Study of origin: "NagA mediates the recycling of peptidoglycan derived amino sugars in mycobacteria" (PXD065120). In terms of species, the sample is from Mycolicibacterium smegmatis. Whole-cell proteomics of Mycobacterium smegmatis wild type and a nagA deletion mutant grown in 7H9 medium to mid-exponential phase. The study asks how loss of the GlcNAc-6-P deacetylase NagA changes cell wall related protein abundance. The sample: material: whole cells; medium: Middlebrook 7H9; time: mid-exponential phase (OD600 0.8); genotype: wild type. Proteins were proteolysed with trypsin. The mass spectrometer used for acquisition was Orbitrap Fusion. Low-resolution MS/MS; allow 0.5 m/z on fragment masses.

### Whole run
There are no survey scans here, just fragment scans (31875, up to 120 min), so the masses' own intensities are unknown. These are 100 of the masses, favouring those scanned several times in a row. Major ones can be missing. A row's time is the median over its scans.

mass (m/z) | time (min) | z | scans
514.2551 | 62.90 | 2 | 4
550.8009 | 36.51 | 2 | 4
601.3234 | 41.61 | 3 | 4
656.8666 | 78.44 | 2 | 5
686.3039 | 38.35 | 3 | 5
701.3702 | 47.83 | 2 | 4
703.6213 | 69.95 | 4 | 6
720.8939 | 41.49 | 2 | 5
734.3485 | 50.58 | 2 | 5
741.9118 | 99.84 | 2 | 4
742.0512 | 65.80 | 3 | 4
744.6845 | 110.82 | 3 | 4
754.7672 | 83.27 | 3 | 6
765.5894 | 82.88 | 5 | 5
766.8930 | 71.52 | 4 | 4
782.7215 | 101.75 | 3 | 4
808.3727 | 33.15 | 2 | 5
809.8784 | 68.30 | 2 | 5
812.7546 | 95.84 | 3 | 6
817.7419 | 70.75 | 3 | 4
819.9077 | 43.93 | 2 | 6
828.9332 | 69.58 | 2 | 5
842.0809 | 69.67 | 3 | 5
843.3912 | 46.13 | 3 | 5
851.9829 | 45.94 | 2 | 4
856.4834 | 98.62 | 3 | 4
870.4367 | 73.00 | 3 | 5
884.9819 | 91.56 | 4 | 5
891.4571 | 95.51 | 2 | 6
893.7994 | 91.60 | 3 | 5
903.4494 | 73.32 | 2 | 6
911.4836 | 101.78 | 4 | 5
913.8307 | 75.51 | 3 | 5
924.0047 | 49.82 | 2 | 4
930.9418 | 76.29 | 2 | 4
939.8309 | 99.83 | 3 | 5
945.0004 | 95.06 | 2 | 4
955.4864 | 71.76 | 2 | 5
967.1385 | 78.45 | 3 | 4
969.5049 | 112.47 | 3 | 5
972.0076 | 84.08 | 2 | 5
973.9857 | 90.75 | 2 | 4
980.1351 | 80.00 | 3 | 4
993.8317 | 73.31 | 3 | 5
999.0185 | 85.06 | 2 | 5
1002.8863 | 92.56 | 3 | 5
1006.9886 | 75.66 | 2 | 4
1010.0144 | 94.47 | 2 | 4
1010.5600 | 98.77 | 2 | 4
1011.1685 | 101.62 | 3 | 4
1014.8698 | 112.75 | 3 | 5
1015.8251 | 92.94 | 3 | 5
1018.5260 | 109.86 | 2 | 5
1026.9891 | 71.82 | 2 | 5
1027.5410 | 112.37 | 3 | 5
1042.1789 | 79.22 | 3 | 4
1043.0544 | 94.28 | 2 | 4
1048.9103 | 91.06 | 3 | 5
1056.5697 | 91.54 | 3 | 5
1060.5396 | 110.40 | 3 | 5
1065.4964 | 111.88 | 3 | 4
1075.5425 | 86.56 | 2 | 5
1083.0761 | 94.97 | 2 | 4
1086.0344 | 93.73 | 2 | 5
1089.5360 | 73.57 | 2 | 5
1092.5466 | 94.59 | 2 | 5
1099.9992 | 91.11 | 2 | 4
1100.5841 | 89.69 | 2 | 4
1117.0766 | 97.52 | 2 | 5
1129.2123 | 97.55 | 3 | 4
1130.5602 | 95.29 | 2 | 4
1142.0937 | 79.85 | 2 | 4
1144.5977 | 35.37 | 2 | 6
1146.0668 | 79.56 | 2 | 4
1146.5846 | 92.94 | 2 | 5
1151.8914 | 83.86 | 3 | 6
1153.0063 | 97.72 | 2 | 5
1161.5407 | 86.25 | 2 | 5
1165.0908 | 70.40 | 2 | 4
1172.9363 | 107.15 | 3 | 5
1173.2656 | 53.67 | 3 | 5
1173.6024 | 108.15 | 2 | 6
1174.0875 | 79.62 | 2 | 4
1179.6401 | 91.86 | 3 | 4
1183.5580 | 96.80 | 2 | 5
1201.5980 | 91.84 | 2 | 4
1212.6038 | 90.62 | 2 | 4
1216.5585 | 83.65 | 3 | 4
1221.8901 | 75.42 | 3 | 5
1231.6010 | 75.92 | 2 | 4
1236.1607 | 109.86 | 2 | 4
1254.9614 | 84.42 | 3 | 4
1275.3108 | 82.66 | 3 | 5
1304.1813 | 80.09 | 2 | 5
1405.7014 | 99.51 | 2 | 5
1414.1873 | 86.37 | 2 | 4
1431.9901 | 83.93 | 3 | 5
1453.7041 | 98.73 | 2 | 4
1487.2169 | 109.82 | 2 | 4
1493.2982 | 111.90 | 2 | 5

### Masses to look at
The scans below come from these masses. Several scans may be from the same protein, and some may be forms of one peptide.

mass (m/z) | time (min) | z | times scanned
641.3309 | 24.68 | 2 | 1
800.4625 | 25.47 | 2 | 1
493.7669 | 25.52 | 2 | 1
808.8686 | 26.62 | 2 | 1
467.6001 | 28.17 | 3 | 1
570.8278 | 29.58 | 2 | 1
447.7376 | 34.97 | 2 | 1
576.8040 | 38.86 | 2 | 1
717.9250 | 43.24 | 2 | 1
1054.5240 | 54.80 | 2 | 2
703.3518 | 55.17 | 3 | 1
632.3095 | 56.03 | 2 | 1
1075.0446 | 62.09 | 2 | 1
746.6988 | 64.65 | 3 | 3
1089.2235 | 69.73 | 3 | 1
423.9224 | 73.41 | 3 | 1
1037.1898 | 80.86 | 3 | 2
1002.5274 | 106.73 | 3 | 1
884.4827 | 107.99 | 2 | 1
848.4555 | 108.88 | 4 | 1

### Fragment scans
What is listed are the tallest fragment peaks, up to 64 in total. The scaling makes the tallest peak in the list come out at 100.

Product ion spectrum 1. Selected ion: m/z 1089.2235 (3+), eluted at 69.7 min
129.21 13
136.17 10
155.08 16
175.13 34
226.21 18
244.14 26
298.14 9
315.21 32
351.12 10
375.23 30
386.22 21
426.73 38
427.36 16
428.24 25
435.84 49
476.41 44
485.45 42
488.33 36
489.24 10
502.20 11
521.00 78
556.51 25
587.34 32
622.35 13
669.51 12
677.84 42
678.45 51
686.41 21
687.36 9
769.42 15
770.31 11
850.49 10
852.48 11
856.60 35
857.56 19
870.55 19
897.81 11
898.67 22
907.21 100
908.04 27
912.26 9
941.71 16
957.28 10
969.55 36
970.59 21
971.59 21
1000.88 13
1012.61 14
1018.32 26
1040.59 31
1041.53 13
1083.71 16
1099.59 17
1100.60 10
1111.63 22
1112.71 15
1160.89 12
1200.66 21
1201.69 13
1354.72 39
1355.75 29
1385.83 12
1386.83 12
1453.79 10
Peak labels: y1 = 175.13, y3 = 375.23, y4 = 488.33, y5 = 587.34, y6 = 686.41, y8 = 856.60, y9 = 971.59, y10 = 1099.59, y11 = 1200.66, y13 = 1385.83, y18^2+ = 907.21, y30^3+ = 1018.32, b3 = 351.12, b6 = 622.35, b7 = 769.42, b8 = 870.55, b8^2+ = 435.84, b9^2+ = 485.45, b10 = 1040.59, b10^2+ = 521.00, b11 = 1111.63, b11^2+ = 556.51, b13 = 1354.72, b13^2+ = 677.84, b14 = 1453.79, b8-18 = 852.48, a1 = 129.21, b9 or b20^2+ = 969.55, y4 isotope = 489.24, y6 isotope = 687.36, y8 isotope = 857.56, b10 isotope = 1041.53, y10 isotope = 1100.60, b11 isotope = 1112.71, y11 isotope = 1201.69, b13 isotope = 1355.75, y13 isotope = 1386.83
Proposed peptides:
* RGHVTAFTVAAQDVPGASDGQTQDGLVVIAER [very high, 99%]

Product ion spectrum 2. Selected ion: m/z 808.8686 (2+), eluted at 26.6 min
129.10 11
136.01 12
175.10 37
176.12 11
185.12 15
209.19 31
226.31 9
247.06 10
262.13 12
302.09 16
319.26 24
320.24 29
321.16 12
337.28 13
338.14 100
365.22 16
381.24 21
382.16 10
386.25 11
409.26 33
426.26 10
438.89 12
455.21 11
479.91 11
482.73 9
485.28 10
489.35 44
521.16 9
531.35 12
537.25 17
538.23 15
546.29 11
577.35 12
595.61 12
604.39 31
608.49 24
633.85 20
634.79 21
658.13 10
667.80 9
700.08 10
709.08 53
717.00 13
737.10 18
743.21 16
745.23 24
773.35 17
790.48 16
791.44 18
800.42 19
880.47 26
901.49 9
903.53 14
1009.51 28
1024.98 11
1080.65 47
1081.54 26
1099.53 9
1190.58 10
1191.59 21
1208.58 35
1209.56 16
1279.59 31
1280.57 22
Peak labels: y1 = 175.10, y2 = 262.13, y4 = 489.35, y5 = 604.39, y7 = 880.47, y8 = 1009.51, y9 = 1080.65, y10 = 1208.58, y11 = 1279.59, y12^2+ = 709.08, b3 = 338.14, b4 = 409.26, b5 = 537.25, y10-18 = 1190.58, y10-17 = 1191.59, b3-18 = 320.24, a4 = 381.24, y9 isotope = 1081.54, y11 isotope = 1280.57
Proposed peptides:
* AEHAQAEFEDVQSR [very high, 99%]

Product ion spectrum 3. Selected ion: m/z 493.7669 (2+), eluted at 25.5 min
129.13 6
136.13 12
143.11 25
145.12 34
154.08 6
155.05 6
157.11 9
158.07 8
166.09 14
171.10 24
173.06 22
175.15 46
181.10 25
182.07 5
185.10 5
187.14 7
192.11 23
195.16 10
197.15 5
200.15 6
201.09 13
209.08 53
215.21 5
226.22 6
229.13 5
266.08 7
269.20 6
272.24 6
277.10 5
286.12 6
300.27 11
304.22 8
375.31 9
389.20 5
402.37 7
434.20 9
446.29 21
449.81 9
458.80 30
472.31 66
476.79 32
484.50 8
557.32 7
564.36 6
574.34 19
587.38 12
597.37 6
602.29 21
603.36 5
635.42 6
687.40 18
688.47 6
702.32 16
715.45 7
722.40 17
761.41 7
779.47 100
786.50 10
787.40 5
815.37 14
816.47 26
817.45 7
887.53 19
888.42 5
Peak labels: y1 = 175.15, y2 = 304.22, y3 = 375.31, y4 = 446.29, y5 = 574.34, y6 = 687.40, y7 = 816.47, y8 = 887.53, b2 = 171.10, b3 = 300.27, y1-18 = 157.11, y2-18 = 286.12, y5-17 = 557.32, a2 = 143.11, a3 = 272.24, y6 isotope = 688.47, y7 isotope = 817.45, y8 isotope = 888.42
Proposed peptides:
* VAELQAAER [very high, 99%]

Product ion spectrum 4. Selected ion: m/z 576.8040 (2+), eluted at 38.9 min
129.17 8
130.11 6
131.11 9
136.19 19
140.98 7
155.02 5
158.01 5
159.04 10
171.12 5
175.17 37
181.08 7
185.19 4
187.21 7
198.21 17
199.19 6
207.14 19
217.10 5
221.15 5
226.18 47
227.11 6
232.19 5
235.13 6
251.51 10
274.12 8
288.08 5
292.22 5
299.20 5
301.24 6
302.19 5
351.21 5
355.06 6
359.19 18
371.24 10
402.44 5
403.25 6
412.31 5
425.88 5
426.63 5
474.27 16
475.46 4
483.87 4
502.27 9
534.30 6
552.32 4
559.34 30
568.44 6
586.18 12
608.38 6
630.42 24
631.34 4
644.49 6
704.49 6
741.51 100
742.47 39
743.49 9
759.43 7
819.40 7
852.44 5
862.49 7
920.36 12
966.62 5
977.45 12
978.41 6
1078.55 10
Peak labels: y1 = 175.17, y2 = 288.08, y3 = 359.19, y4 = 474.27, y6 = 644.49, y7 = 741.51, y7^2+ = 371.24, y9 = 966.62, y9^2+ = 483.87, b2 = 187.21, b4 = 412.31, y8-17 = 852.44, a2 = 159.04, y4 isotope = 475.46, y7 isotope = 742.47
Proposed peptides:
* ADPQPGIDAIR [very high, 99%]

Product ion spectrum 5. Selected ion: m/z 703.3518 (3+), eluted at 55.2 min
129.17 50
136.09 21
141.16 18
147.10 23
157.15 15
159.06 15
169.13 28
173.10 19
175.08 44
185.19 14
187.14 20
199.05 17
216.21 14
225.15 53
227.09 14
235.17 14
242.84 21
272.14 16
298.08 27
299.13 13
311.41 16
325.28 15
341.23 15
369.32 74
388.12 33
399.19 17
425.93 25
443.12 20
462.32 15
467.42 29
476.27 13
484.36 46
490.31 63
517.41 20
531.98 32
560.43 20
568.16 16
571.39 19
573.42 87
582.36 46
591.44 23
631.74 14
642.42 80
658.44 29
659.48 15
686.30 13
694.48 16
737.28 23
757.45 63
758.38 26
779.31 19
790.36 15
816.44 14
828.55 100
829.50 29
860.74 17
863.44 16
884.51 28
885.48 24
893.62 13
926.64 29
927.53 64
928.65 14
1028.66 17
Peak labels: y1 = 175.08, y4 = 484.36, y5 = 571.39, y6 = 642.42, y7 = 757.45, y8 = 828.55, y9 = 927.53, y10 = 1028.66, b2 = 225.15, b3 = 388.12, b6 = 737.28, b7^2+ = 425.93, b8^2+ = 490.31, b10^2+ = 591.44, y1-18 = 157.15, b9-18^2+ = 531.98, b10-18^2+ = 582.36, y3-18 or b6^2+ = 369.32, imm(Y) = 136.09, y7 isotope = 758.38, y8 isotope = 829.50, y9 isotope = 928.65
Proposed peptides:
* SHYPHDIETTVADASPLVR [very high, 99%]

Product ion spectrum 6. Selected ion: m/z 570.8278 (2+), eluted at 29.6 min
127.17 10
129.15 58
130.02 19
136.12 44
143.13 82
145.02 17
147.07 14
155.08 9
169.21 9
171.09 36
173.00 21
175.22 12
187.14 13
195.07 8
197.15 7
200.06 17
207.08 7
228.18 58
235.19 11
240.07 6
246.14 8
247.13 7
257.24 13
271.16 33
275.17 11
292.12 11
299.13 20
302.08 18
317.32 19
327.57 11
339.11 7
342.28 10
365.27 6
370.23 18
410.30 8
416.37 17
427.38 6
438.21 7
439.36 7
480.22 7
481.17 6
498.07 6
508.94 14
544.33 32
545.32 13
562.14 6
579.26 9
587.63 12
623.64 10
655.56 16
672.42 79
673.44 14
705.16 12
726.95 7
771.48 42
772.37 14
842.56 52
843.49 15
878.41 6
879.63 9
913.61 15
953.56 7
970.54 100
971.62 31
Peak labels: y1 = 175.22, y2 = 246.14, y3 = 317.32, y4 = 416.37, y5 = 544.33, y6 = 672.42, y7 = 771.48, y8 = 842.56, y9 = 913.61, y10 = 970.54, b2 = 171.09, b3 = 228.18, b4 = 299.13, b5 = 370.23, y10-17 = 953.56, b7-18 = 579.26, b10-17 = 878.41, a2 = 143.13, a4 = 271.16, a5 = 342.28, y5 isotope = 545.32, y6 isotope = 673.44, y7 isotope = 772.37, y8 isotope = 843.49, y10 isotope = 971.62
Proposed peptides:
* AVGAAVQQVAAR [very high, 99%]

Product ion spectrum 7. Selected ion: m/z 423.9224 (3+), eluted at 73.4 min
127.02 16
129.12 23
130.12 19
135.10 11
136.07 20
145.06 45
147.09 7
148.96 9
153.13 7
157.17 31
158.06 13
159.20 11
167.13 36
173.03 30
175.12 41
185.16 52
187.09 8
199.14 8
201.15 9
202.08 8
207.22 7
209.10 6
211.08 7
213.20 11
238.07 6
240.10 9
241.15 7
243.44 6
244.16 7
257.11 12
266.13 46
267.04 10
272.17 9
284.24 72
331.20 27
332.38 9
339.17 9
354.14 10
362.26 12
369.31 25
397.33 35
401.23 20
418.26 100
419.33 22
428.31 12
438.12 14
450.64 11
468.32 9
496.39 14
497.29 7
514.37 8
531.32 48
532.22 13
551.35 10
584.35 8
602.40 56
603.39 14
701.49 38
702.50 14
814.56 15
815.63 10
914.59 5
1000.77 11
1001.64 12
Peak labels: y1 = 175.12, y3 = 331.20, y4 = 418.26, y5 = 531.32, y5^2+ = 266.13, y6 = 602.40, y7 = 701.49, y8 = 814.56, y10 = 1000.77, b2 = 173.03, y1-18 = 157.17, y4-17 = 401.23, y6-18 = 584.35, b4-18 = 339.17, b6-18 = 551.35, a2 = 145.06, a5 = 428.31, y4 isotope = 419.33, y5 isotope = 532.22, y6 isotope = 603.39, y7 isotope = 702.50
Proposed peptides:
* ATPSVIVALSGVR [very high, 99%]

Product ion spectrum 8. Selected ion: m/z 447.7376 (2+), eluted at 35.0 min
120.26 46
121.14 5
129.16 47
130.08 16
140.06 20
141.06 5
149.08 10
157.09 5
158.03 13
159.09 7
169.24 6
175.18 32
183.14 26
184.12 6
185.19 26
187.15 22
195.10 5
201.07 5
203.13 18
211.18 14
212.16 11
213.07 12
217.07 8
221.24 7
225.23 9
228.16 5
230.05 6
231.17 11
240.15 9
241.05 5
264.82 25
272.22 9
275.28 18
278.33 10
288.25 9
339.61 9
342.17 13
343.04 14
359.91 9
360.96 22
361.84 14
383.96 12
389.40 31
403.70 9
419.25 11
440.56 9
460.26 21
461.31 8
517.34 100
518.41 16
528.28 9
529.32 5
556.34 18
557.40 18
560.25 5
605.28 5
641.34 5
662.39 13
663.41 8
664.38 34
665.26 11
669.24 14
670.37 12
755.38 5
Peak labels: y1 = 175.18, y2 = 288.25, y3 = 389.40, y4 = 460.26, y5 = 517.34, y6 = 664.38, b2 = 231.17, y1-18 = 157.09, b2-18 = 213.07, a2 = 203.13, imm(F) = 120.26, y4 isotope = 461.31, y5 isotope = 518.41, y6 isotope = 665.26
Proposed peptides:
* ETFGATLR [very high, 99%]

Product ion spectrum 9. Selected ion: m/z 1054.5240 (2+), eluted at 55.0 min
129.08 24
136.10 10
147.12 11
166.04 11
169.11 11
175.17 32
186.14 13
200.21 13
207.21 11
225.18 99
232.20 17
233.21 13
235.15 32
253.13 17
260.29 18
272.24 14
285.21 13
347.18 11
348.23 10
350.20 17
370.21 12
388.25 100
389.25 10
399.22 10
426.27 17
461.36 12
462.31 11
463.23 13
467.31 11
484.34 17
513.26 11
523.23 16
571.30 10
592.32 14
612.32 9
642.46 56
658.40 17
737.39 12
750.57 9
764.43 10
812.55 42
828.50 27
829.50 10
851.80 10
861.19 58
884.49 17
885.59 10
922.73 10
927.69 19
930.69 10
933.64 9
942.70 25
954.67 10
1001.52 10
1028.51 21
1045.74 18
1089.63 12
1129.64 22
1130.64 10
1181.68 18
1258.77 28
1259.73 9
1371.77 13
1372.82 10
Same neutral mass as scan 5, in a different charge state and at about the same time. Recurring here: that scan's b6, y1, y4, y5, y6, y8, y9 and y10.
Peak labels: y1 = 175.17, y4 = 484.34, y5 = 571.30, y6 = 642.46, y8 = 828.50, y9 = 927.69, y10 = 1028.51, y11 = 1129.64, y12 = 1258.77, y13 = 1371.77, y15^2+ = 812.55, y16^2+ = 861.19, y17^2+ = 942.70, b2 = 225.18, b3 = 388.25, b6 = 737.39, b10 = 1181.68, b2-18 = 207.21, b3-18 = 370.21, b4-18 = 467.31, precursor-18^2+ = 1045.74, imm(Y) = 136.10, b3 isotope = 389.25, y8 isotope = 829.50, y11 isotope = 1130.64, y12 isotope = 1259.73, y13 isotope = 1372.82
Proposed peptides:
* SHYPHDIETTVADASPLVR [very high, 99%]

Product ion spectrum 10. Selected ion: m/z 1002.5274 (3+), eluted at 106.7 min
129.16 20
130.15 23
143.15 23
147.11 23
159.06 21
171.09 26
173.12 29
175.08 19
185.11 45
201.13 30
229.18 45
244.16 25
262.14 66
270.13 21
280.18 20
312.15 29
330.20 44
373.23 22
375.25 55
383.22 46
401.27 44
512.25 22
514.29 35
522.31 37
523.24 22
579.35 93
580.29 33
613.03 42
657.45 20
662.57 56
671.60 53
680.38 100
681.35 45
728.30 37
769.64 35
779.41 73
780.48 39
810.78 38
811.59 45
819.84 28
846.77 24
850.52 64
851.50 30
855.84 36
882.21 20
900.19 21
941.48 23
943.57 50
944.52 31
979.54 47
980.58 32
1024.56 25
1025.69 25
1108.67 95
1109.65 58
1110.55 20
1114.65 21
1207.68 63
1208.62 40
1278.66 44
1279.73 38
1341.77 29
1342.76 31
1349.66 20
Peak labels: y1 = 147.11, y2 = 262.14, y3 = 375.25, y4 = 522.31, y5 = 579.35, y6 = 680.38, y7 = 779.41, y8 = 850.52, y9 = 979.54, y10 = 1108.67, y11 = 1207.68, y12 = 1278.66, y13 = 1349.66, b2 = 229.18, b3 = 330.20, b4 = 401.27, b5 = 514.29, b9 = 943.57, b13 = 1341.77, b13^2+ = 671.60, b14^2+ = 728.30, b18^2+ = 900.19, y1-18 = 129.16, y1-17 = 130.15, y2-18 = 244.16, b3-18 = 312.15, b4-18 = 383.22, a2 = 201.13, a4 = 373.23, y5 isotope = 580.29, y6 isotope = 681.35, y7 isotope = 780.48, y8 isotope = 851.50, b9 isotope = 944.52, y9 isotope = 980.58, y10 isotope = 1109.65, y11 isotope = 1208.62, y12 isotope = 1279.73
Proposed peptides:
* LDTALSDARPTTVLTTAAVEEAVTGFLDK [very high, 99%]

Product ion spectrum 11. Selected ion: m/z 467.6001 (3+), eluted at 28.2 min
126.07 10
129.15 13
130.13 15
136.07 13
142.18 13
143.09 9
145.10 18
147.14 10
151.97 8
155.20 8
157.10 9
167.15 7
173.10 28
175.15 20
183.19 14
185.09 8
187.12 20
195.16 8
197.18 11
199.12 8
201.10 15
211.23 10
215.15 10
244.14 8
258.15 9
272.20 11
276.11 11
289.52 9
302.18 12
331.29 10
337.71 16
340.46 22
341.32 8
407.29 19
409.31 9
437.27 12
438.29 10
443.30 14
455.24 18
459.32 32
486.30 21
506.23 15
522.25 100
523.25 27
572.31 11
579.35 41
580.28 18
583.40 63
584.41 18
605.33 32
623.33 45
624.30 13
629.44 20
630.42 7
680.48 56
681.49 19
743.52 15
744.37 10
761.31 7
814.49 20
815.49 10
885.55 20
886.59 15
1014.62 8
Peak labels: y1 = 147.14, y4 = 459.32, y5 = 572.31, y6 = 629.44, y7 = 743.52, y8 = 814.49, y9 = 885.55, y9^2+ = 443.30, y10 = 1014.62, b2 = 215.15, y1-18 = 129.15, y1-17 = 130.13, b2-18 = 197.18, a2 = 187.12, y6 isotope = 630.42, y8 isotope = 815.49
Proposed peptides:
* LTTAEAANGIGVRK [very high, 99%]

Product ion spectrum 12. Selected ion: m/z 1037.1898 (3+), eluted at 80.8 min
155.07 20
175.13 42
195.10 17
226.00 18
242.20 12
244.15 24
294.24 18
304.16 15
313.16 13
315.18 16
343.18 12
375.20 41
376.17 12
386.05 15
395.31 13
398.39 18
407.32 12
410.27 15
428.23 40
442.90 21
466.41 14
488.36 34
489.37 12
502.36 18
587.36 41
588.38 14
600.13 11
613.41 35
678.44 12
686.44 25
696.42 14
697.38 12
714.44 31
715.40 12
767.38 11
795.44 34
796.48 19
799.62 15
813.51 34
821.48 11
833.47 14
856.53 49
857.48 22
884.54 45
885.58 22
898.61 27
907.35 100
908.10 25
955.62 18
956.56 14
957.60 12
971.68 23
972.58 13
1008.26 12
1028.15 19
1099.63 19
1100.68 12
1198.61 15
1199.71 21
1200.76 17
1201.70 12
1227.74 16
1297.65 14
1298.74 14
Against scan 1, the neutral mass is about 156.10 Da lighter. Recurring here: scan 1's y3, y4, y5, y6, y8, y9, y10 and y18^2+. Moved by the same mass, divided by the ion's charge: that scan's b3 to 195.10 (b2 here), b6 to 466.41 (b5 here), b7 to 613.41 (b6 here), b8 to 714.44 (b7 here), b9^2+ to 407.32 (b8^2+ here).
Peak labels: y1 = 175.13, y2 = 304.16, y3 = 375.20, y4 = 488.36, y5 = 587.36, y6 = 686.44, y7 = 799.62, y8 = 856.53, y9 = 971.68, y10 = 1099.63, y18^2+ = 907.35, b2 = 195.10, b3 = 294.24, b4 = 395.31, b5 = 466.41, b6 = 613.41, b7 = 714.44, b8 = 813.51, b8^2+ = 407.32, b9 = 884.54, b9^2+ = 442.90, b12^2+ = 600.13, b13 = 1297.65, b7-18 = 696.42, b8-18 = 795.44, b10 or b20^2+ = 955.62, b12 or y24^2+ = 1198.61, y3 isotope = 376.17, y4 isotope = 489.37, y5 isotope = 588.38, b7 isotope = 715.40, b8-18 isotope = 796.48, y8 isotope = 857.48, b9 isotope = 885.58, y9 isotope = 972.58, y10 isotope = 1100.68, b13 isotope = 1298.74
Proposed peptides:
* GHVTAFTVAAQDVPGASDGQTQDGLVVIAER [very high, 99%]

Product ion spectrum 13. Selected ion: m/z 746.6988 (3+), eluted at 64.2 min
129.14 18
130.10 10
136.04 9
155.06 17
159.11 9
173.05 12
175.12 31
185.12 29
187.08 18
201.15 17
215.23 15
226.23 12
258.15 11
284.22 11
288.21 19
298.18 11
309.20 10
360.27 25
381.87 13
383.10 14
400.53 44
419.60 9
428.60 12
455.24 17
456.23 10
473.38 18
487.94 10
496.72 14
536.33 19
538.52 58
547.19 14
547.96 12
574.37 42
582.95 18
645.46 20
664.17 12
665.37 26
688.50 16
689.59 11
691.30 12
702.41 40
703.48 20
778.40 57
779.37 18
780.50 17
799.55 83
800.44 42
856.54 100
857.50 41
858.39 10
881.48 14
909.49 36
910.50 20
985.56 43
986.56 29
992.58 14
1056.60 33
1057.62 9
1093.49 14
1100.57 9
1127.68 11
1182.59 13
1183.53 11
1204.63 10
Peak labels: y1 = 175.12, y3 = 360.27, y4 = 473.38, y5 = 574.37, y6 = 645.46, y7 = 702.41, y8 = 799.55, y8^2+ = 400.53, y9 = 856.54, y10 = 985.56, y11 = 1056.60, y12 = 1127.68, b2 = 258.15, b4 = 536.33, b6 = 778.40, b7^2+ = 455.24, b10 = 1182.59, b8-18 = 992.58, b9-18 = 1093.49, b10-18^2+ = 582.95, a7 = 881.48, b5 or y14^2+ = 665.37, b7 or y18^2+ = 909.49, imm(Y) = 136.04, y7 isotope = 703.48, b6 isotope = 779.37, y8 isotope = 800.44, y9 isotope = 857.50, y10 isotope = 986.56, y11 isotope = 1057.62, b10 isotope = 1183.53
Proposed peptides:
* TRYDELMTTAAEGPGATLGQR [very high, 99%]

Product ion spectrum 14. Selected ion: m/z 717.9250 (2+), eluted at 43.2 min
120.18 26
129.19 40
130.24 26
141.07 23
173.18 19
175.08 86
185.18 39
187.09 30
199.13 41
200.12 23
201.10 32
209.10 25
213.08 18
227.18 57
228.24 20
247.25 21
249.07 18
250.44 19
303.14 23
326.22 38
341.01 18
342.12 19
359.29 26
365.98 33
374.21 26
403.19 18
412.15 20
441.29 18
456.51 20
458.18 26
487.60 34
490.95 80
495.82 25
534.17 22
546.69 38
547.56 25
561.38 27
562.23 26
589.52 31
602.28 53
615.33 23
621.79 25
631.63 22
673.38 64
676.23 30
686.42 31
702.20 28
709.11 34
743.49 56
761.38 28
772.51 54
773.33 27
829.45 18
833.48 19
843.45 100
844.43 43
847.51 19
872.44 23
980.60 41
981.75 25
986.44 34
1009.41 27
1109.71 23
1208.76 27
Peak labels: y1 = 175.08, y4 = 458.18, y6 = 602.28, y7 = 673.38, y8 = 772.51, y9 = 843.45, y10 = 980.60, y10^2+ = 490.95, y11 = 1109.71, y12 = 1208.76, b2 = 227.18, b3 = 326.22, b8 = 833.48, y4-17 = 441.29, b2-18 = 209.10, a2 = 199.13, precursor-18^2+ = 709.11, y8 isotope = 773.33, y9 isotope = 844.43, y10 isotope = 981.75
Proposed peptides:
* ILVEHAVASGAVLR [very high, 99%]

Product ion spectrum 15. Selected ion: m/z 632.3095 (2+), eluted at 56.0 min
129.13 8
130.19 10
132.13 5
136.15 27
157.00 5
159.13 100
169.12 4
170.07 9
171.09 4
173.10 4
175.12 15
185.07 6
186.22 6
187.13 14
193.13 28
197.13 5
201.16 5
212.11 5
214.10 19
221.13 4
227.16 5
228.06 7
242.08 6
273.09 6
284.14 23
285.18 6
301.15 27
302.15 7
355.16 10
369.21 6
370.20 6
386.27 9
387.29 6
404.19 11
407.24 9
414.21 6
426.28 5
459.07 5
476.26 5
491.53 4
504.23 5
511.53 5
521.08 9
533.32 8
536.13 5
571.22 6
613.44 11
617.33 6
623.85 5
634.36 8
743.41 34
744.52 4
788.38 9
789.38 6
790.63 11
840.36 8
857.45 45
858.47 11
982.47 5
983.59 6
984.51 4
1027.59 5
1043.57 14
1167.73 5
Peak labels: y1 = 175.12, y3 = 404.19, y4 = 533.32, y6 = 743.41, y7 = 857.45, y8 = 1043.57, b2 = 221.13, b3 = 407.24, b4 = 521.08, b5 = 634.36, y3-18 = 386.27, y7-17 = 840.36, b4-17 = 504.23, b5-17 = 617.33, a2 = 193.13, imm(Y) = 136.15, imm(W) = 159.13, y6 isotope = 744.52, y7 isotope = 858.47
Proposed peptides:
* GYWNLPEQTR [very high, 99%]

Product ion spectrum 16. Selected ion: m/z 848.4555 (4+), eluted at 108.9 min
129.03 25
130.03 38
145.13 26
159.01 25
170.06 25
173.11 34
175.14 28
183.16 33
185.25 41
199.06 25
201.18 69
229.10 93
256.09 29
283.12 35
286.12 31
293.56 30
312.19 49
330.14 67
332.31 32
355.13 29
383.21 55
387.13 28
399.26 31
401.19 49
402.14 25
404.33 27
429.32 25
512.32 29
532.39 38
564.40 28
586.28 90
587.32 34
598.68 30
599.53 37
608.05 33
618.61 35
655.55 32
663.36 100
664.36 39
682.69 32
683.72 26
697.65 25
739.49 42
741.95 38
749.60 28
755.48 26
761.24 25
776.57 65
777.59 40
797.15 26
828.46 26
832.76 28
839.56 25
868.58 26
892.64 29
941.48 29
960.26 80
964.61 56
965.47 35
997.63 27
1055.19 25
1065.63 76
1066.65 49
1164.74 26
Against scan 10, this peptide measures about 385.23 Da heavier. Recurring here: that scan's b2, b3 and b4. Shifted by that mass: that scan's y1 to 532.39 (y5 here), y5 to 964.61 (y9 here), y6 to 1065.63 (y10 here), y7 to 1164.74 (y11 here).
Peak labels: y4 = 404.33, y5 = 532.39, y9 = 964.61, y10 = 1065.63, y11 = 1164.74, y12^2+ = 618.61, y15^2+ = 797.15, y16^2+ = 832.76, y26^3+ = 892.64, y29^3+ = 997.63, y31^3+ = 1055.19, b2 = 229.10, b3 = 330.14, b4 = 401.19, y1-18 = 129.03, b3-18 = 312.19, b4-18 = 383.21, a2 = 201.18, y9 isotope = 965.47, y10 isotope = 1066.65
Proposed peptides:
* LDTALSDARPTTVLTTAAVEEAVTGFLDKLSGK [very high, 99%]

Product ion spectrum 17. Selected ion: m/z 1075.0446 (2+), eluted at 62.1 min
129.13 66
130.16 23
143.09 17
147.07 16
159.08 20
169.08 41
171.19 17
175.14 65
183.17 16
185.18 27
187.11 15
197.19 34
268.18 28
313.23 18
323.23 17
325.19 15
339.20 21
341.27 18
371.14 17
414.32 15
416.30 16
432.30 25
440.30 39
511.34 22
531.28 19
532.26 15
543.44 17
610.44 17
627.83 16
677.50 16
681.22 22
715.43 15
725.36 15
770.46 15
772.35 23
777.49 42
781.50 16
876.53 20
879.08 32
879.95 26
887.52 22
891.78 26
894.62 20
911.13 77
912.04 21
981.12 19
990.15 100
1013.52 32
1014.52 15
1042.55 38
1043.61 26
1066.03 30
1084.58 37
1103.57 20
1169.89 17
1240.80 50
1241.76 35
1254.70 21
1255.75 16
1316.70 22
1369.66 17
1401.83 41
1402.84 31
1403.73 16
Peak labels: y1 = 175.14, y7 = 777.49, y8 = 876.53, y9 = 1013.52, y10 = 1084.58, y12 = 1254.70, y12^2+ = 627.83, y13 = 1369.66, y15^2+ = 770.46, y20^2+ = 990.15, b2 = 171.19, b3 = 268.18, b7 = 610.44, a2 = 143.09, a4 = 339.20, precursor-18^2+ = 1066.03, y9 isotope = 1014.52, y12 isotope = 1255.75
Proposed peptides:
* AVPVAGDAVDAVAHVSC(cam)GQVAR [very high, 99%]

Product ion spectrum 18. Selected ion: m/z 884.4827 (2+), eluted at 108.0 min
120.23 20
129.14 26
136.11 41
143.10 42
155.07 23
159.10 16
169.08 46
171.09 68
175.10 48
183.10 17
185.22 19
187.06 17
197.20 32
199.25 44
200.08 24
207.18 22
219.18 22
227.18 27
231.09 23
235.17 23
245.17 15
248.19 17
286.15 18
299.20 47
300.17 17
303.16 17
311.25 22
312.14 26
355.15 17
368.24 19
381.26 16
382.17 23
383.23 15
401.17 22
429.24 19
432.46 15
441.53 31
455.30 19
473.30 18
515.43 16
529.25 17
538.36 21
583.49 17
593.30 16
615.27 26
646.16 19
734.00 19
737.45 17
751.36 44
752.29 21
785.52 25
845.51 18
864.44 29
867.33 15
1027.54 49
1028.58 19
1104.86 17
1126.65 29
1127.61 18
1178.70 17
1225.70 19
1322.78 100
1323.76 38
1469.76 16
Peak labels: y1 = 175.10, y6 = 751.36, y7 = 864.44, y8 = 1027.54, y9 = 1126.65, y10 = 1225.70, y11 = 1322.78, y12 = 1469.76, b2 = 171.09, b3 = 299.20, b4-17 = 429.24, a2 = 143.10, imm(Y) = 136.11, y6 isotope = 752.29, y8 isotope = 1028.58, y9 isotope = 1127.61, y11 isotope = 1323.76
Proposed peptides:
* GLQFPVVYLPFAFNR [very high, 99%]

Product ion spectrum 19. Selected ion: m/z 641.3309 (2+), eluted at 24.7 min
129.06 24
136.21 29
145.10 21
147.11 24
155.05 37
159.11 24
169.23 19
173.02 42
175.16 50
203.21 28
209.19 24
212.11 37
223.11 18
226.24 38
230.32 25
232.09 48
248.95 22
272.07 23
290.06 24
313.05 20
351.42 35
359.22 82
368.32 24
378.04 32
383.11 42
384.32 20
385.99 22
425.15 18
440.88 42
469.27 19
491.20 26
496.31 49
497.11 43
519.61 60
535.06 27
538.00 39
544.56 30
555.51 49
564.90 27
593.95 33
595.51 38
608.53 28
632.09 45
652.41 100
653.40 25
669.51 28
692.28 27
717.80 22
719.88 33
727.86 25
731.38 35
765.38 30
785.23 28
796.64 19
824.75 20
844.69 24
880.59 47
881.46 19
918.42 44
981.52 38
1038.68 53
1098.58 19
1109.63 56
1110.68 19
Peak labels: y1 = 175.16, y2 = 272.07, y3 = 359.22, y4 = 496.31, y5 = 595.51, y6 = 652.41, y7 = 765.38, y8 = 880.59, y8^2+ = 440.88, y9 = 981.52, y10 = 1038.68, y11 = 1109.63, y11^2+ = 555.51, b2 = 173.02, b2-18 = 155.05, b3-18 = 226.24, a2 = 145.10, precursor-18^2+ = 632.09, y6 isotope = 653.40, y8 isotope = 881.46, y11 isotope = 1110.68
Proposed peptides:
* ATAGTDLGVHSPR [very high, 99%]

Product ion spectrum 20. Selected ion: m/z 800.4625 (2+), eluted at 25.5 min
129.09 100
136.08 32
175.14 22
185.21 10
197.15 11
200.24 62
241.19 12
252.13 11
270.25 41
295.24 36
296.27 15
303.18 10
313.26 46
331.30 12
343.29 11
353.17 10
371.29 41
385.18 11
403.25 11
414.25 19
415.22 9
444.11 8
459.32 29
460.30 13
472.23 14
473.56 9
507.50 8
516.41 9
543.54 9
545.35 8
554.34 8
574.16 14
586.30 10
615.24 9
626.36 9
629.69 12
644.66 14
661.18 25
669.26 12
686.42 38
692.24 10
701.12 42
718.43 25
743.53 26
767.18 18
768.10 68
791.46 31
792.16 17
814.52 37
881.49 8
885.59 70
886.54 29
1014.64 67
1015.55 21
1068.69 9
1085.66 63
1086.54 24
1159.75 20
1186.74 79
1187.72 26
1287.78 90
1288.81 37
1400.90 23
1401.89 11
Against scan 11, this peptide measures about 199.13 Da heavier. The peaks in common include that scan's y4, y7, y8, y9 and y10. Shifted by that mass: that scan's b2 to 414.25 (b4 here).
Peak labels: y2 = 303.18, y4 = 459.32, y7 = 743.53, y8 = 814.52, y9 = 885.59, y10 = 1014.64, y11 = 1085.66, y11^2+ = 543.54, y12 = 1186.74, y13 = 1287.78, y13^2+ = 644.66, y14 = 1400.90, y14^2+ = 701.12, b2 = 200.24, b3 = 313.26, b4 = 414.25, b6 = 586.30, y1-18 = 129.09, y5-18 = 554.34, y11-17 = 1068.69, b3-18 = 295.24, precursor-18^2+ = 791.46, y9 isotope = 886.54, y10 isotope = 1015.55, y11 isotope = 1086.54, y12 isotope = 1187.72, y13 isotope = 1288.81, y14 isotope = 1401.89
Proposed peptides:
* AKLTTAEAANGIGVRK [very high, 99%]

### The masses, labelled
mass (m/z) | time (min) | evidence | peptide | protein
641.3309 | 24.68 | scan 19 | ATAGTDLGVHSPR | Flavin-type hydroxylase (A0QUL6)
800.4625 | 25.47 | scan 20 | AKLTTAEAANGIGVRK | MSMEG_6518
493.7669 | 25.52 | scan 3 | VAELQAAER | smc
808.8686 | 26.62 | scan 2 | AEHAQAEFEDVQSR | smc
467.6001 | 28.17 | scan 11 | LTTAEAANGIGVRK | MSMEG_6518
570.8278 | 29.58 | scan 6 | AVGAAVQQVAAR | Acyl-AMP synthetase (I7G1Y7)
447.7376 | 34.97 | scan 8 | ETFGATLR | Acyl-AMP synthetase (I7G1Y7)
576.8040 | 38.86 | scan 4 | ADPQPGIDAIR | Acyl-AMP synthetase (I7G1Y7)
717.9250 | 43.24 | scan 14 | ILVEHAVASGAVLR | Flavin-type hydroxylase (A0QUL6)
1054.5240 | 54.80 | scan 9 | SHYPHDIETTVADASPLVR | Acyl-AMP synthetase (I7G1Y7)
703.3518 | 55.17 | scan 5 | SHYPHDIETTVADASPLVR | Acyl-AMP synthetase (I7G1Y7)
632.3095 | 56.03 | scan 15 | GYWNLPEQTR | Acyl-AMP synthetase (I7G1Y7)
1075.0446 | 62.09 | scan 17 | AVPVAGDAVDAVAHVSC(cam)GQVAR | Acyl-AMP synthetase (I7G1Y7)
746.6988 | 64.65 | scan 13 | TRYDELMTTAAEGPGATLGQR | MSMEG_6518
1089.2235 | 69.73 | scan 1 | RGHVTAFTVAAQDVPGASDGQTQDGLVVIAER | Acyl-AMP synthetase (I7G1Y7)
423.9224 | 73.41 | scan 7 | ATPSVIVALSGVR | MSMEG_6518
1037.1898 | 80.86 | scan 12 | GHVTAFTVAAQDVPGASDGQTQDGLVVIAER | Acyl-AMP synthetase (I7G1Y7)
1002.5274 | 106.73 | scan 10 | LDTALSDARPTTVLTTAAVEEAVTGFLDK | Acyl-AMP synthetase (I7G1Y7)
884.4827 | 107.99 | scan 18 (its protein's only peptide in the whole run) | GLQFPVVYLPFAFNR | recB (rests on one peptide)
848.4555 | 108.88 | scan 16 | LDTALSDARPTTVLTTAAVEEAVTGFLDKLSGK | Acyl-AMP synthetase (I7G1Y7)

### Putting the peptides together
- Scans 1, 4, 5, 6, 8, 9, 10, 12, 15, 16 and 17: 10 peptides of Acyl-AMP synthetase (MSMEI_3384, I7G1Y7). These scans cover residues 79-90, 133-165, 386-407, 440-457, 505-555 and 562-572 of its 619 residues.
- Scans 2 and 3: 2 peptides of Chromosome partition protein Smc (smc, I7FBB2). These scans cover residues 424-437 and 466-474 of its 1195 residues.
- Scans 7, 11, 13 and 20: 4 peptides of Uncharacterized protein MSMEG_6518/MSMEI_6344 (MSMEG_6518, A0R6E3). These scans cover residues 44-77 and 85-100 of its 129 residues.
- Scans 14 and 19: 2 peptides of Flavin-type hydroxylase (MSMEG_2252, A0QUL6). These scans cover residues 124-137 and 260-272 of its 494 residues.